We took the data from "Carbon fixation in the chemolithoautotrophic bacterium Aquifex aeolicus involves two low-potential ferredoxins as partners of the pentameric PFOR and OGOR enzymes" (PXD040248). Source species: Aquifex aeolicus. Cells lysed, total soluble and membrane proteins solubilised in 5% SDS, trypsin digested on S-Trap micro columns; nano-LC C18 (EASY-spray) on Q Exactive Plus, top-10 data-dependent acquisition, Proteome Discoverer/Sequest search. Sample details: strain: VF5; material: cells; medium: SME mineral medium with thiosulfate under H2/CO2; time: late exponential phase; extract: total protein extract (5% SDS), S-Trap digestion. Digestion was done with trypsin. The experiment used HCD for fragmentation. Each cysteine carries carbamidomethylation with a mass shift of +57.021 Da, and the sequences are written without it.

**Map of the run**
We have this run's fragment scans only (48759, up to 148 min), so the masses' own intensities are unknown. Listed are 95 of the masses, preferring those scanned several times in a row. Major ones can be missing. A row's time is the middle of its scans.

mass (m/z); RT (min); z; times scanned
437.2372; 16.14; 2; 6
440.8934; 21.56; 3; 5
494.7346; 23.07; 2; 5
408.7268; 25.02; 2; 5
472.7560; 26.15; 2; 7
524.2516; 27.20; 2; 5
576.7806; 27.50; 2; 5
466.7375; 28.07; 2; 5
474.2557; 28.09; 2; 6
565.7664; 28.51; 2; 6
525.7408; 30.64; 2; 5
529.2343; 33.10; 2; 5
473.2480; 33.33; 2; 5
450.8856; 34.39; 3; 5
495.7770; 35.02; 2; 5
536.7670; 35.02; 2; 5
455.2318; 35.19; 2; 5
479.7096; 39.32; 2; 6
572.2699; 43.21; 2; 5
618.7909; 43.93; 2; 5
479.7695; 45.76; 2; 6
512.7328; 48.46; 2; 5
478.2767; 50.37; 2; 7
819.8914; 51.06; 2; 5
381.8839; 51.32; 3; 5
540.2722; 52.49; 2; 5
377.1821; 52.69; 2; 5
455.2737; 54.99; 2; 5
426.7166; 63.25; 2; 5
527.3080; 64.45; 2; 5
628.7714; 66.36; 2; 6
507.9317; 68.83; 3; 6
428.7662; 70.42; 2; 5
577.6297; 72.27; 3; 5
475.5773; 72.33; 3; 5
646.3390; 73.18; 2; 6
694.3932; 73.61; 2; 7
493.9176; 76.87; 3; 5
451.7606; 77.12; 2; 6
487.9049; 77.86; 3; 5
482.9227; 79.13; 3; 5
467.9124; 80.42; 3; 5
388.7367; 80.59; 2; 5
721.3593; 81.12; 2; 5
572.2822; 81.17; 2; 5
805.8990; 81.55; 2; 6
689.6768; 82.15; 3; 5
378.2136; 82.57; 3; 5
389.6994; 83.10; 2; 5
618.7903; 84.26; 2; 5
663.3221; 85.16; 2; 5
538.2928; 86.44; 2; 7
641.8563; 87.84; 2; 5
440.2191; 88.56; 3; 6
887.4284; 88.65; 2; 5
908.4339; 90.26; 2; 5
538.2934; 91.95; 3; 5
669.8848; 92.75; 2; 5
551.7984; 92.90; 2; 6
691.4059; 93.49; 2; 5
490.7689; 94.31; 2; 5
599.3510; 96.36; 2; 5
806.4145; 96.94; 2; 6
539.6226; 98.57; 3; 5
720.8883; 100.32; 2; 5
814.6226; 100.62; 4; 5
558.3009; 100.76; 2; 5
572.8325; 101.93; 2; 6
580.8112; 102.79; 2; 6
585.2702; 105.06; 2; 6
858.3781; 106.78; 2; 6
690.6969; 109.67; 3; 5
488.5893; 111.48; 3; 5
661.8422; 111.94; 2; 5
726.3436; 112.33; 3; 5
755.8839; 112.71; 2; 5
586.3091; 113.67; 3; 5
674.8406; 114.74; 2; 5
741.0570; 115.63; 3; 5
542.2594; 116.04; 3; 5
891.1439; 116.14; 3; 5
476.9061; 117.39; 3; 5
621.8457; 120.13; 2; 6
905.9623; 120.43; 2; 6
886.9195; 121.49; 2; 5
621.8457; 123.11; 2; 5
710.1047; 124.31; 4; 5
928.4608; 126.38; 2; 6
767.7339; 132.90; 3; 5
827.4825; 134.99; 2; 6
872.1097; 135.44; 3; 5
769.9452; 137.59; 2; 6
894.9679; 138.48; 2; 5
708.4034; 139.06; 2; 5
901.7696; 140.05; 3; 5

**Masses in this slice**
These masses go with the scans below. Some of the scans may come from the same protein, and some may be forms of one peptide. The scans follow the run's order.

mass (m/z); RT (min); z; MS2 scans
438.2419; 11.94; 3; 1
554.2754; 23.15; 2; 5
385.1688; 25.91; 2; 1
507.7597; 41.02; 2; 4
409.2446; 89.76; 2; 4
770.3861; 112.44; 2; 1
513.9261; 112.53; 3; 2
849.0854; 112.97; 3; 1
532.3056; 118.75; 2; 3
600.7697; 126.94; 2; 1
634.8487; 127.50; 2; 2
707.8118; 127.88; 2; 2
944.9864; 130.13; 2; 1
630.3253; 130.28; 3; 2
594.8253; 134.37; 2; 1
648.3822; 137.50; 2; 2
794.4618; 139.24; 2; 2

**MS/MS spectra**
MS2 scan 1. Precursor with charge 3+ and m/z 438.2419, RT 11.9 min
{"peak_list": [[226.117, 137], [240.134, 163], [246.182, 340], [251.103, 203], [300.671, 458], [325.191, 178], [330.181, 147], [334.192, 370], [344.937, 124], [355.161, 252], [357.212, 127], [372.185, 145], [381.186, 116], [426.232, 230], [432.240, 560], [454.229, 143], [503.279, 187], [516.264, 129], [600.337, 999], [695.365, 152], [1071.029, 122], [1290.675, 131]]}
Peak assignments:
- 246.18: y2
- 503.28: y4
- 600.34: y5
- 300.67: y5++
- 357.21: y3-H2O
- 240.13: b2-H2O
- 695.37: b6-H2O
- 432.24: precursor-H2O+++
- 226.12: int. PQ
- 355.16: int. PQE
- 454.23: int. PQEV
Best hit: EKKPETPQEVK (90%)
From: Glutamate--tRNA ligase (gltX, O67271)

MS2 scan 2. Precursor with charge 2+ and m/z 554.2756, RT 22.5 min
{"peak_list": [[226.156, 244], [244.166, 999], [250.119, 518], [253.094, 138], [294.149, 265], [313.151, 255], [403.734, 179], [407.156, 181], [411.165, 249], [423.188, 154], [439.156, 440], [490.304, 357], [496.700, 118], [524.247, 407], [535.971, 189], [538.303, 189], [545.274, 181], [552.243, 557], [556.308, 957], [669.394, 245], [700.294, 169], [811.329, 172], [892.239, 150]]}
Peak assignments:
- 244.17: y2
- 556.31: y5
- 669.39: y6
- 403.73: y7++
- 439.16: b4
- 552.24: b5
- 226.16: y2-H2O
- 538.30: y5-H2O
- 411.17: a4
- 524.25: a5
- 545.27: precursor-H2O++
- 253.09: int. DH
- 313.15: int. PNT
Best hit: GEDHIPNTPK (90%)
From: Glutamate--tRNA ligase (gltX, O67271)

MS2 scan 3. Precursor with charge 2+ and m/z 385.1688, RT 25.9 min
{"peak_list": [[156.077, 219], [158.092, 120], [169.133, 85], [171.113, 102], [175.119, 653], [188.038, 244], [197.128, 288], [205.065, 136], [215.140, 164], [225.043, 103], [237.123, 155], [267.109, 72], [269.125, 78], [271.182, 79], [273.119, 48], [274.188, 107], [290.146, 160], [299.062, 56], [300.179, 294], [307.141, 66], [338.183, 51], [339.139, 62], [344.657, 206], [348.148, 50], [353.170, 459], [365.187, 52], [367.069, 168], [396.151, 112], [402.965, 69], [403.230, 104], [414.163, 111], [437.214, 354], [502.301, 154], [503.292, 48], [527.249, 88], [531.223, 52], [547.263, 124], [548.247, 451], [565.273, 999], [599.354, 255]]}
Peak assignments: no assignments
Best hit: no confident match

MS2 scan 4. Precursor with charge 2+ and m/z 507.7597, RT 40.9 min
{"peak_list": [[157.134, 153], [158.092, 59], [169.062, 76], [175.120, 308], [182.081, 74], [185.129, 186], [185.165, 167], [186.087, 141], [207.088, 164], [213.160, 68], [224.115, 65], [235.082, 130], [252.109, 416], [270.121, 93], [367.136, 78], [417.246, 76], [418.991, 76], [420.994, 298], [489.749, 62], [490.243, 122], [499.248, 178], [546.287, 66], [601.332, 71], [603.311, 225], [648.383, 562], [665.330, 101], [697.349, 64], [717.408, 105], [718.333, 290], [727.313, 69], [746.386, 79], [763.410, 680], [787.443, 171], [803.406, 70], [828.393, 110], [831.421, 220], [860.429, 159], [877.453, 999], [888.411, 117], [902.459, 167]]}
Peak assignments:
- 175.12: y1
- 648.38: y6
- 763.41: y7
- 877.45: y8
- 252.11: b2
- 367.14: b3
- 727.31: b7
- 158.09: y1-NH3
- 746.39: y7-NH3
- 860.43: y8-NH3
- 235.08: b2-NH3
- 224.12: a2
- 499.25: precursor-NH3++
- 185.17: int. VL-CO
- 213.16: int. VL
Best hit: HNN[+0.9840]GGFVLR (99%)
From: Glutamate--tRNA ligase (gltX, O67271)

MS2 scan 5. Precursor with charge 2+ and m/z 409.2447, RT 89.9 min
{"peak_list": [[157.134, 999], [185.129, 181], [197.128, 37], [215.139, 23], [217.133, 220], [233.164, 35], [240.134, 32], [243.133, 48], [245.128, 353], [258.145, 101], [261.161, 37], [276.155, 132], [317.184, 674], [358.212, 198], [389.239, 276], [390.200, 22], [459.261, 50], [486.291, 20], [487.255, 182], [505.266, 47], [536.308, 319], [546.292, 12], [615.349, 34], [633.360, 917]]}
Peak assignments:
- 276.16: y2
- 389.24: y3
- 536.31: y4
- 633.36: y5
- 317.18: y5++
- 185.13: b2
- 258.15: y2-H2O
- 615.35: y5-H2O
- 157.13: a2
- 215.14: int. LE-CO
- 217.13: int. PF-CO
- 233.16: int. FL-CO
- 243.13: int. LE
- 245.13: int. PF
- 261.16: int. FL
- 358.21: int. IPF
- 390.20: int. FLE
- 487.26: int. PFLE
Best hit: AIPFLEK (99%)
From: Glutamate--tRNA ligase (gltX, O67271)

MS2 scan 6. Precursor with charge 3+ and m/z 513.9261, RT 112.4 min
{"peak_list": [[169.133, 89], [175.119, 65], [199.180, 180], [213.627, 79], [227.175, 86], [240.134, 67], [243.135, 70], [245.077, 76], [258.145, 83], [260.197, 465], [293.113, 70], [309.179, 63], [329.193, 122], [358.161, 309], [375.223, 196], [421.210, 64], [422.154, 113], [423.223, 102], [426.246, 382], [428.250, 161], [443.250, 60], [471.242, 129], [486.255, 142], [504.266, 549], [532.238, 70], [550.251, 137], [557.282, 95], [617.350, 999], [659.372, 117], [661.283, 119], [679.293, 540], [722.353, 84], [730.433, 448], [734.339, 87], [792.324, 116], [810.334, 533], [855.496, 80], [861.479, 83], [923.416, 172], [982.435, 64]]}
Peak assignments:
- 260.20: y2
- 375.22: y3
- 504.27: y4
- 617.35: y5
- 309.18: y5++
- 730.43: y6
- 861.48: y7
- 258.15: b2
- 421.21: b3
- 550.25: b4
- 679.29: b5
- 810.33: b6
- 923.42: b7
- 486.26: y4-H2O
- 240.13: b2-H2O
- 532.24: b4-H2O
- 661.28: b5-H2O
- 792.32: b6-H2O
- 199.18: int. LI-CO
- 227.18: int. LI
- 243.14: int. IE
- 245.08: int. ED
- 293.11: int. EY
- 358.16: int. IED
- 422.15: int. EYE
- 471.24: int. LIED
Best hit: KEYEEMLIEDLK (99%)
From: Glutamate--tRNA ligase (gltX, O67271)
Looks chimeric with: APMPPIDMEMPPGR, 3+, precursor 513.58. Ions: y1 175.12, y3 329.19, y4 426.25, b7 722.35, b9 982.44

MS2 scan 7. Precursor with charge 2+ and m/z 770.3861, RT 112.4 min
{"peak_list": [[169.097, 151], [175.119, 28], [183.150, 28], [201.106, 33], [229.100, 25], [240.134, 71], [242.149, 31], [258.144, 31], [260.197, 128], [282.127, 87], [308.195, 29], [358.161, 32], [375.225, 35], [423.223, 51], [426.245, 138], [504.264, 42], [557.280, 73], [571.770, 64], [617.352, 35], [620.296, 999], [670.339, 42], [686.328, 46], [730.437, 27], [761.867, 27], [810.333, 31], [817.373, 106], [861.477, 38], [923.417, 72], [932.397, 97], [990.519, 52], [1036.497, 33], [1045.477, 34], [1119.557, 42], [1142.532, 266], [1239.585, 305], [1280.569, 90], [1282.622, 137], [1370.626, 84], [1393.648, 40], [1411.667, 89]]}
Same neutral mass as scan 6, at another charge and at about the same time. Recurring here: that scan's b6, b7, y2, y3, y4, y5, y6 and y7.
Peak assignments:
- 260.20: y2
- 375.23: y3
- 504.26: y4
- 617.35: y5
- 730.44: y6
- 861.48: y7
- 990.52: y8
- 1119.56: y9
- 1282.62: y10
- 1411.67: y11
- 258.14: b2
- 810.33: b6
- 923.42: b7
- 1036.50: b8
- 1280.57: b10
- 1393.65: b11
- 240.13: b2-H2O
- 761.87: precursor-NH3++
- 358.16: int. IED
Best hit: KEYEEMLIEDLK (99%)
From: Glutamate--tRNA ligase (gltX, O67271)
Looks chimeric with: APMPPIDMEMPPGR, 2+, precursor 769.86. Ions: b2 169.10, y1 175.12, y4 426.25, y6 686.33, y7 817.37, y8 932.40, y9 1045.48, y10 1142.53, y11 1239.59, y12 1370.63

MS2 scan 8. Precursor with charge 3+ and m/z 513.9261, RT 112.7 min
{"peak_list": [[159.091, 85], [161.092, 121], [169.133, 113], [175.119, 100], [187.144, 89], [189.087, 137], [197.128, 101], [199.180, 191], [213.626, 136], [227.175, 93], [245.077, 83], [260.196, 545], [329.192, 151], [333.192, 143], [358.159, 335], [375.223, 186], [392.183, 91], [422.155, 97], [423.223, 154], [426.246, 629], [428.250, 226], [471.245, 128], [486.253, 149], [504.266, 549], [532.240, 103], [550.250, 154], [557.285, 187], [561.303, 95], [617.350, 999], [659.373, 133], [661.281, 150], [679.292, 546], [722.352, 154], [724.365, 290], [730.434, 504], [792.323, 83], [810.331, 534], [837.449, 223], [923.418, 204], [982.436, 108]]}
The same precursor as scan 6 and at about the same time. Recurring here: scan 6's b5, b6, b7, y2, y3, y4, y5 and y6.
Peak assignments:
- 260.20: y2
- 375.22: y3
- 504.27: y4
- 617.35: y5
- 730.43: y6
- 550.25: b4
- 679.29: b5
- 810.33: b6
- 923.42: b7
- 486.25: y4-H2O
- 532.24: b4-H2O
- 661.28: b5-H2O
- 792.32: b6-H2O
- 199.18: int. LI-CO
- 227.18: int. LI
- 245.08: int. ED
- 358.16: int. IED
- 422.16: int. EYE
- 471.25: int. LIED
Best hit: KEYEEMLIEDLK (99%)
From: Glutamate--tRNA ligase (gltX, O67271)
Looks chimeric with: APMPPIDMEMPPGR, 3+, precursor 513.58. Ions: y1 175.12, y3 329.19, y4 426.25, y5 557.29, b7 722.35, b9 982.44

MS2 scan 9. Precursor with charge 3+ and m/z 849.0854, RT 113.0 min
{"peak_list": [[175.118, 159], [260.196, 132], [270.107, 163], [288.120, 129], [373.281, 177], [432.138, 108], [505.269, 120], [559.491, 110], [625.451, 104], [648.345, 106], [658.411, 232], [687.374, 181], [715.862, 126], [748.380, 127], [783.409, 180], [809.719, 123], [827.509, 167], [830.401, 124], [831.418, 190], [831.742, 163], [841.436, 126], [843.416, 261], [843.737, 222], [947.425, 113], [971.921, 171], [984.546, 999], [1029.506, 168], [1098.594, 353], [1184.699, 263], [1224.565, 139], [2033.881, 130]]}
Peak assignments: no assignments
Best hit: no reliable match

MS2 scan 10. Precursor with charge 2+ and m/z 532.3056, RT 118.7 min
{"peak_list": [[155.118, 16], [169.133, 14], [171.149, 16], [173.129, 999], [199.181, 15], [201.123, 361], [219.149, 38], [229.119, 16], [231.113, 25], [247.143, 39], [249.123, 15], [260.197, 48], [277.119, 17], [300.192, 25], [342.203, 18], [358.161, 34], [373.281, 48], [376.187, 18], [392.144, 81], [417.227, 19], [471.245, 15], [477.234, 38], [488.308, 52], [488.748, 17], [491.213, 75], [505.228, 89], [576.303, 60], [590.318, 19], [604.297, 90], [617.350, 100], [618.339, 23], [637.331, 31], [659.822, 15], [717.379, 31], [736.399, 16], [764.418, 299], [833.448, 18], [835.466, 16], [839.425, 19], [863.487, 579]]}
Peak assignments:
- 260.20: y2
- 373.28: y3
- 488.31: y4
- 617.35: y5
- 764.42: y6
- 863.49: y7
- 201.12: b2
- 300.19: b3
- 576.30: b5
- 173.13: a2
- 219.15: int. VF-CO
- 229.12: int. DL
- 247.14: int. VF
- 249.12: int. FE-CO
- 277.12: int. FE
- 342.20: int. DLI
- 358.16: int. EDL
- 376.19: int. VFE
- 392.14: int. FED
- 471.25: int. EDLI
- 491.21: int. VFED
- 505.23: int. FEDL
Best hit: TVVFEDLIK (99%)
From: Glutamate--tRNA ligase (gltX, O67271)

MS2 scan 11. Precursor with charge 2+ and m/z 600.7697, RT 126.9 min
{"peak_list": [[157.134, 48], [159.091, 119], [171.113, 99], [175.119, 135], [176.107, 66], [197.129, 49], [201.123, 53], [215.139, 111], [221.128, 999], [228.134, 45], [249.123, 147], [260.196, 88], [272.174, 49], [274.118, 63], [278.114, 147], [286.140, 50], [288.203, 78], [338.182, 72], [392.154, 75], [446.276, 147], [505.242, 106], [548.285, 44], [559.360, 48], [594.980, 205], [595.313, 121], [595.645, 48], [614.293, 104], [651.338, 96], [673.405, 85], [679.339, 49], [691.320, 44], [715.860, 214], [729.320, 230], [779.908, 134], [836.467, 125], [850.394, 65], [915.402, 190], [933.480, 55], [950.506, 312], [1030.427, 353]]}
Peak assignments:
- 175.12: y1
- 338.18: y2
- 614.29: y4
- 729.32: y5
- 915.40: y6
- 1030.43: y7
- 171.11: b2
- 286.14: b3
- 159.09: imm W
Best hit: GIDWDEFYR (99%)
From: Glutamate--tRNA ligase (gltX, O67271)

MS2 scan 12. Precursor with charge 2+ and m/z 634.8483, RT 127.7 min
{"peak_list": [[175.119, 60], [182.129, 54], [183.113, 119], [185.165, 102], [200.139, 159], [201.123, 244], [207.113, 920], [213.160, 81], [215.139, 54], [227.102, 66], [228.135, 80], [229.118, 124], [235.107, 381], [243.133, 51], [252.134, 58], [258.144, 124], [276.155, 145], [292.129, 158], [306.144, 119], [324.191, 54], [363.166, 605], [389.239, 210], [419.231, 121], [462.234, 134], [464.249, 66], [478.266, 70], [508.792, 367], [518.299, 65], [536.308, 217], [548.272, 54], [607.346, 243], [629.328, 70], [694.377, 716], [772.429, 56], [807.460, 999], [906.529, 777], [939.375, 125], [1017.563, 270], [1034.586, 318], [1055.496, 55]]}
Peak assignments:
- 276.16: y2
- 389.24: y3
- 536.31: y4
- 607.35: y5
- 694.38: y6
- 807.46: y7
- 906.53: y8
- 1034.59: y9
- 235.11: b2
- 363.17: b3
- 462.23: b4
- 258.14: y2-H2O
- 518.30: y4-H2O
- 1017.56: y9-NH3
- 508.79: y9-H2O++
- 207.11: a2
- 183.11: int. LS-H2O
- 185.17: int. VL-CO
- 200.14: int. QV-CO
- 201.12: int. LS
- 213.16: int. VL
- 215.14: int. LE-CO
- 228.14: int. QV
- 243.13: int. LE
- 292.13: int. YQ
- 306.14: int. SAF
- 419.23: int. LSAF
Best hit: AYQVLSAFLEK (99%)
From: Glutamate--tRNA ligase (gltX, O67271)

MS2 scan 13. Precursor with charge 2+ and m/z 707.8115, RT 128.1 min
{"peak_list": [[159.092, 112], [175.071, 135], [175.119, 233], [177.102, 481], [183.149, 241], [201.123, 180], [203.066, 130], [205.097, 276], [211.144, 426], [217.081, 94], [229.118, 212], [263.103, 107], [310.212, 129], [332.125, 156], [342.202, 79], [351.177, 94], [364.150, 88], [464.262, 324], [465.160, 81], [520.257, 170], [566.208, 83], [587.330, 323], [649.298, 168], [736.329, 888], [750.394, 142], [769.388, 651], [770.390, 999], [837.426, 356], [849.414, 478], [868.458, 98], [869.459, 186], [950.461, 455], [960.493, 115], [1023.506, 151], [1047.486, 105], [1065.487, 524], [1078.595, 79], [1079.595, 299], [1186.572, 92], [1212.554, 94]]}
Peak assignments:
- 175.12: y1
- 520.26: y4
- 649.30: y5
- 736.33: y6
- 849.41: y7
- 950.46: y8
- 1065.49: y9
- 1212.55: y10
- 203.07: b2
- 465.16: b4
- 566.21: b5
- 1047.49: y9-H2O
- 332.13: b3-H2O
- 175.07: a2
- 364.15: int. FDT
Best hit: DSFDTLSEMVDR (99%)
From: Glutamate--tRNA ligase (gltX, O67271)

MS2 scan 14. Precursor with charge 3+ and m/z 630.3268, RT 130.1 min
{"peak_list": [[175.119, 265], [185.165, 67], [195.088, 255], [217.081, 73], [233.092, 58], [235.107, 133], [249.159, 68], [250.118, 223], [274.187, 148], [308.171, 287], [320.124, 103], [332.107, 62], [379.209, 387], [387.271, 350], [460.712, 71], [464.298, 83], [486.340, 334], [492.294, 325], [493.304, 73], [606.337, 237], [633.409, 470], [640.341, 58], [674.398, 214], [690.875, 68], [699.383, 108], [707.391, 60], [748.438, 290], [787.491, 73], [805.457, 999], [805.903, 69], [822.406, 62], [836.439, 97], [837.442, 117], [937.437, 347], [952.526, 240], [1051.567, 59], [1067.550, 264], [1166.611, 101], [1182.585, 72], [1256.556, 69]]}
Peak assignments:
- 175.12: y1
- 274.19: y2
- 387.27: y3
- 486.34: y4
- 633.41: y5
- 748.44: y6
- 805.46: y7
- 952.53: y8
- 1067.55: y9
- 1182.59: y10
- 195.09: b2
- 308.17: b3
- 379.21: b4
- 492.29: b5
- 606.34: b6
- 822.41: b8
- 937.44: b9
- 1256.56: b12
- 460.71: b9-NH3++
- 464.30: a5
- 217.08: int. TD
- 320.12: int. DFG
- 332.11: int. TDD
Best hit: GHIAINTDDFGDFVIVR (90%)
From: Glutamate--tRNA ligase (gltX, O67271)

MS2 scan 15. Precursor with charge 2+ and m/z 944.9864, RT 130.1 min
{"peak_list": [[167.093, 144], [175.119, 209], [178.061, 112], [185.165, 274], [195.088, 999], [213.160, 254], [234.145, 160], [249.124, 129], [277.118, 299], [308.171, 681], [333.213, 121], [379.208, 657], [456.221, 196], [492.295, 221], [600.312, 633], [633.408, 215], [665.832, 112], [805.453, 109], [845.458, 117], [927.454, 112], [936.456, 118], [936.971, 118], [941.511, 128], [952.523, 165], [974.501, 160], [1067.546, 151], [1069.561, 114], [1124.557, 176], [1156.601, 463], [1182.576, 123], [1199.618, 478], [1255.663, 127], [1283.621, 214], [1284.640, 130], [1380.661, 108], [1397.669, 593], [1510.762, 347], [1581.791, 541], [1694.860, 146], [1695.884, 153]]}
The same neutral mass as scan 14, in a different charge state and at about the same time. The peaks in common include that scan's b4, b5, y1, y5, y7, y8, y9 and y10.
Peak assignments:
- 175.12: y1
- 633.41: y5
- 805.45: y7
- 952.52: y8
- 1067.55: y9
- 1182.58: y10
- 1283.62: y11
- 1397.67: y12
- 1510.76: y13
- 1581.79: y14
- 1694.86: y15
- 195.09: b2
- 308.17: b3
- 379.21: b4
- 492.30: b5
- 167.09: a2
- 185.17: int. VI-CO
- 213.16: int. VI
Best hit: GHIAINTDDFGDFVIVR (90%)
From: Glutamate--tRNA ligase (gltX, O67271)

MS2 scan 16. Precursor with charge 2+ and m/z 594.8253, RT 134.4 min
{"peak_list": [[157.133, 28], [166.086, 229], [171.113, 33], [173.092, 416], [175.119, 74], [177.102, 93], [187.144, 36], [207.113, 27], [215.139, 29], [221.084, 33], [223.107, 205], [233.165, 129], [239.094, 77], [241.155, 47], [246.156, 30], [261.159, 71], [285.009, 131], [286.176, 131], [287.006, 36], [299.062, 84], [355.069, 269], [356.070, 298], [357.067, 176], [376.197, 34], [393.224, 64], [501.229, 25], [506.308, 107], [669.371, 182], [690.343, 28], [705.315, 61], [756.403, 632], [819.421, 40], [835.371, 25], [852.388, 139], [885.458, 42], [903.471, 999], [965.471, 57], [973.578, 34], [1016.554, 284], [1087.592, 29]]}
Peak assignments:
- 175.12: y1
- 246.16: y2
- 393.22: y3
- 506.31: y4
- 669.37: y5
- 756.40: y6
- 903.47: y7
- 1016.55: y8
- 1087.59: y9
- 173.09: b2
- 286.18: b3
- 376.20: y3-NH3
- 885.46: y7-H2O
- 233.17: int. IF-CO
- 261.16: int. IF
Best hit: TAIFSYLFAR (99%)
From: Glutamate--tRNA ligase (gltX, O67271)

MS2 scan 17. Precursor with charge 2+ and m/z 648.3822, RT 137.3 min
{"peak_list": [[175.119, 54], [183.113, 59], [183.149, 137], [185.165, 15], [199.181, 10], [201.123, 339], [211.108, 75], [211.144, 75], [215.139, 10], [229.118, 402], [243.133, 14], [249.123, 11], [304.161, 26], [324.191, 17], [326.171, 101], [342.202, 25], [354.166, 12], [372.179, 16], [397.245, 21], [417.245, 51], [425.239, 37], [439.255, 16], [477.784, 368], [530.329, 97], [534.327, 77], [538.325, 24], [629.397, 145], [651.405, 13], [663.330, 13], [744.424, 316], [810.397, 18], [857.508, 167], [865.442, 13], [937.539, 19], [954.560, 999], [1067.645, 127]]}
Peak assignments:
- 175.12: y1
- 304.16: y2
- 417.25: y3
- 530.33: y4
- 629.40: y5
- 744.42: y6
- 857.51: y7
- 954.56: y8
- 477.78: y8++
- 1067.65: y9
- 534.33: y9++
- 229.12: b2
- 342.20: b3
- 439.26: b4
- 937.54: y8-NH3
- 211.11: b2-H2O
- 324.19: b3-H2O
- 201.12: a2
- 183.15: int. LP-CO
- 211.14: int. LP
- 215.14: int. LE-CO
- 243.13: int. LE
- 326.17: int. PLD
- 425.24: int. PLDV
- 538.33: int. PLDVL
- 651.41: int. PLDVLL
Best hit: EVLPLDVLLER (99%)
From: Glutamate--tRNA ligase (gltX, O67271)

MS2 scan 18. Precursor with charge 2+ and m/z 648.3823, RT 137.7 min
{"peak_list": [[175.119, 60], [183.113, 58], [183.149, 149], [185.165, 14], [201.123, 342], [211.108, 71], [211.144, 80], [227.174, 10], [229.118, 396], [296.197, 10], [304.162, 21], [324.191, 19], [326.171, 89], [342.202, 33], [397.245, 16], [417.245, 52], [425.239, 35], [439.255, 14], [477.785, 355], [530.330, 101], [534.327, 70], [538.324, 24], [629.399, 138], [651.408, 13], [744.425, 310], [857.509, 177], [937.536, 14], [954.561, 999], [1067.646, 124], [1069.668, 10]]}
The same precursor as scan 17 and at about the same time. Shared peaks include that scan's y4, y5, y6, y7, y8, y8++, y9 and y9++.
Peak assignments:
- 175.12: y1
- 304.16: y2
- 417.25: y3
- 530.33: y4
- 629.40: y5
- 744.43: y6
- 857.51: y7
- 954.56: y8
- 477.79: y8++
- 1067.65: y9
- 534.33: y9++
- 229.12: b2
- 342.20: b3
- 439.26: b4
- 937.54: y8-NH3
- 211.11: b2-H2O
- 324.19: b3-H2O
- 201.12: a2
- 183.15: int. LP-CO
- 211.14: int. LP
- 227.17: int. LL
- 326.17: int. PLD
- 425.24: int. PLDV
- 538.32: int. PLDVL
- 651.41: int. PLDVLL
Best hit: EVLPLDVLLER (99%)
From: Glutamate--tRNA ligase (gltX, O67271)

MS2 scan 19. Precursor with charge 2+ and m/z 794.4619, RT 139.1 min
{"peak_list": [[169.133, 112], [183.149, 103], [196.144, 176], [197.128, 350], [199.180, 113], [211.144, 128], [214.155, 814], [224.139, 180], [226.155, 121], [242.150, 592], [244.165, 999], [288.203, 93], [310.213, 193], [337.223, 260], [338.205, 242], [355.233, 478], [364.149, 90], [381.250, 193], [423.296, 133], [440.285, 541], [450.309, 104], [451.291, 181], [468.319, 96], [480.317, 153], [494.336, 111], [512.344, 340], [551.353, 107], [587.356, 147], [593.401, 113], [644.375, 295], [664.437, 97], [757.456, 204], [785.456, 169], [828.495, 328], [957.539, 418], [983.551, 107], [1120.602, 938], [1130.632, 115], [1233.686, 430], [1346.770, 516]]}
Peak assignments:
- 244.17: y2
- 440.29: y4
- 587.36: y5
- 644.38: y6
- 757.46: y7
- 828.50: y8
- 957.54: y9
- 1120.60: y10
- 1233.69: y11
- 1346.77: y12
- 242.15: b2
- 355.23: b3
- 468.32: b4
- 226.16: y2-H2O
- 224.14: b2-H2O
- 337.22: b3-H2O
- 338.21: b3-NH3
- 450.31: b4-H2O
- 451.29: b4-NH3
- 983.55: b9-H2O
- 1130.63: b10-H2O
- 214.16: a2
- 785.46: precursor-H2O++
- 169.13: int. PV-CO
- 197.13: int. PV
- 364.15: int. YEA
Best hit: QILIYEALGFPVPK (99%)
From: Glutamate--tRNA ligase (gltX, O67271)

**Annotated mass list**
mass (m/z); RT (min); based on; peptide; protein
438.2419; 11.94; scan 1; EKKPETPQEVK; gltX
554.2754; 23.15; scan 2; GEDHIPNTPK; gltX
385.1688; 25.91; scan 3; unknown; -
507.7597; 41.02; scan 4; HNN[+0.9840]GGFVLR; gltX
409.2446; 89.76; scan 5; AIPFLEK; gltX
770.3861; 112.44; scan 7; KEYEEMLIEDLK; gltX
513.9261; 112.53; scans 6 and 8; KEYEEMLIEDLK; gltX
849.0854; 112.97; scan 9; unknown; -
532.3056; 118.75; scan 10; TVVFEDLIK; gltX
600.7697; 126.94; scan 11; GIDWDEFYR; gltX
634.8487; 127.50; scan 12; AYQVLSAFLEK; gltX
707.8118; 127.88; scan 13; DSFDTLSEMVDR; gltX
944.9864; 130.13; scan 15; GHIAINTDDFGDFVIVR; gltX
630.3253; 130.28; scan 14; GHIAINTDDFGDFVIVR; gltX
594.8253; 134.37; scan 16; TAIFSYLFAR; gltX
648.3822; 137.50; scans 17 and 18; EVLPLDVLLER; gltX
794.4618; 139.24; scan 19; QILIYEALGFPVPK; gltX

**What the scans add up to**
- Scans 1, 2, 4, 5, 6, 7, 8, 10, 11, 12, 13, 14, 15, 16, 17, 18 and 19: 13 peptides of Glutamate--tRNA ligase (gltX, O67271). These scans cover residues 23-41, 52-63, 66-74, 154-179, 205-228, 320-337, 357-368, 392-402 and 405-415 of its 473 residues.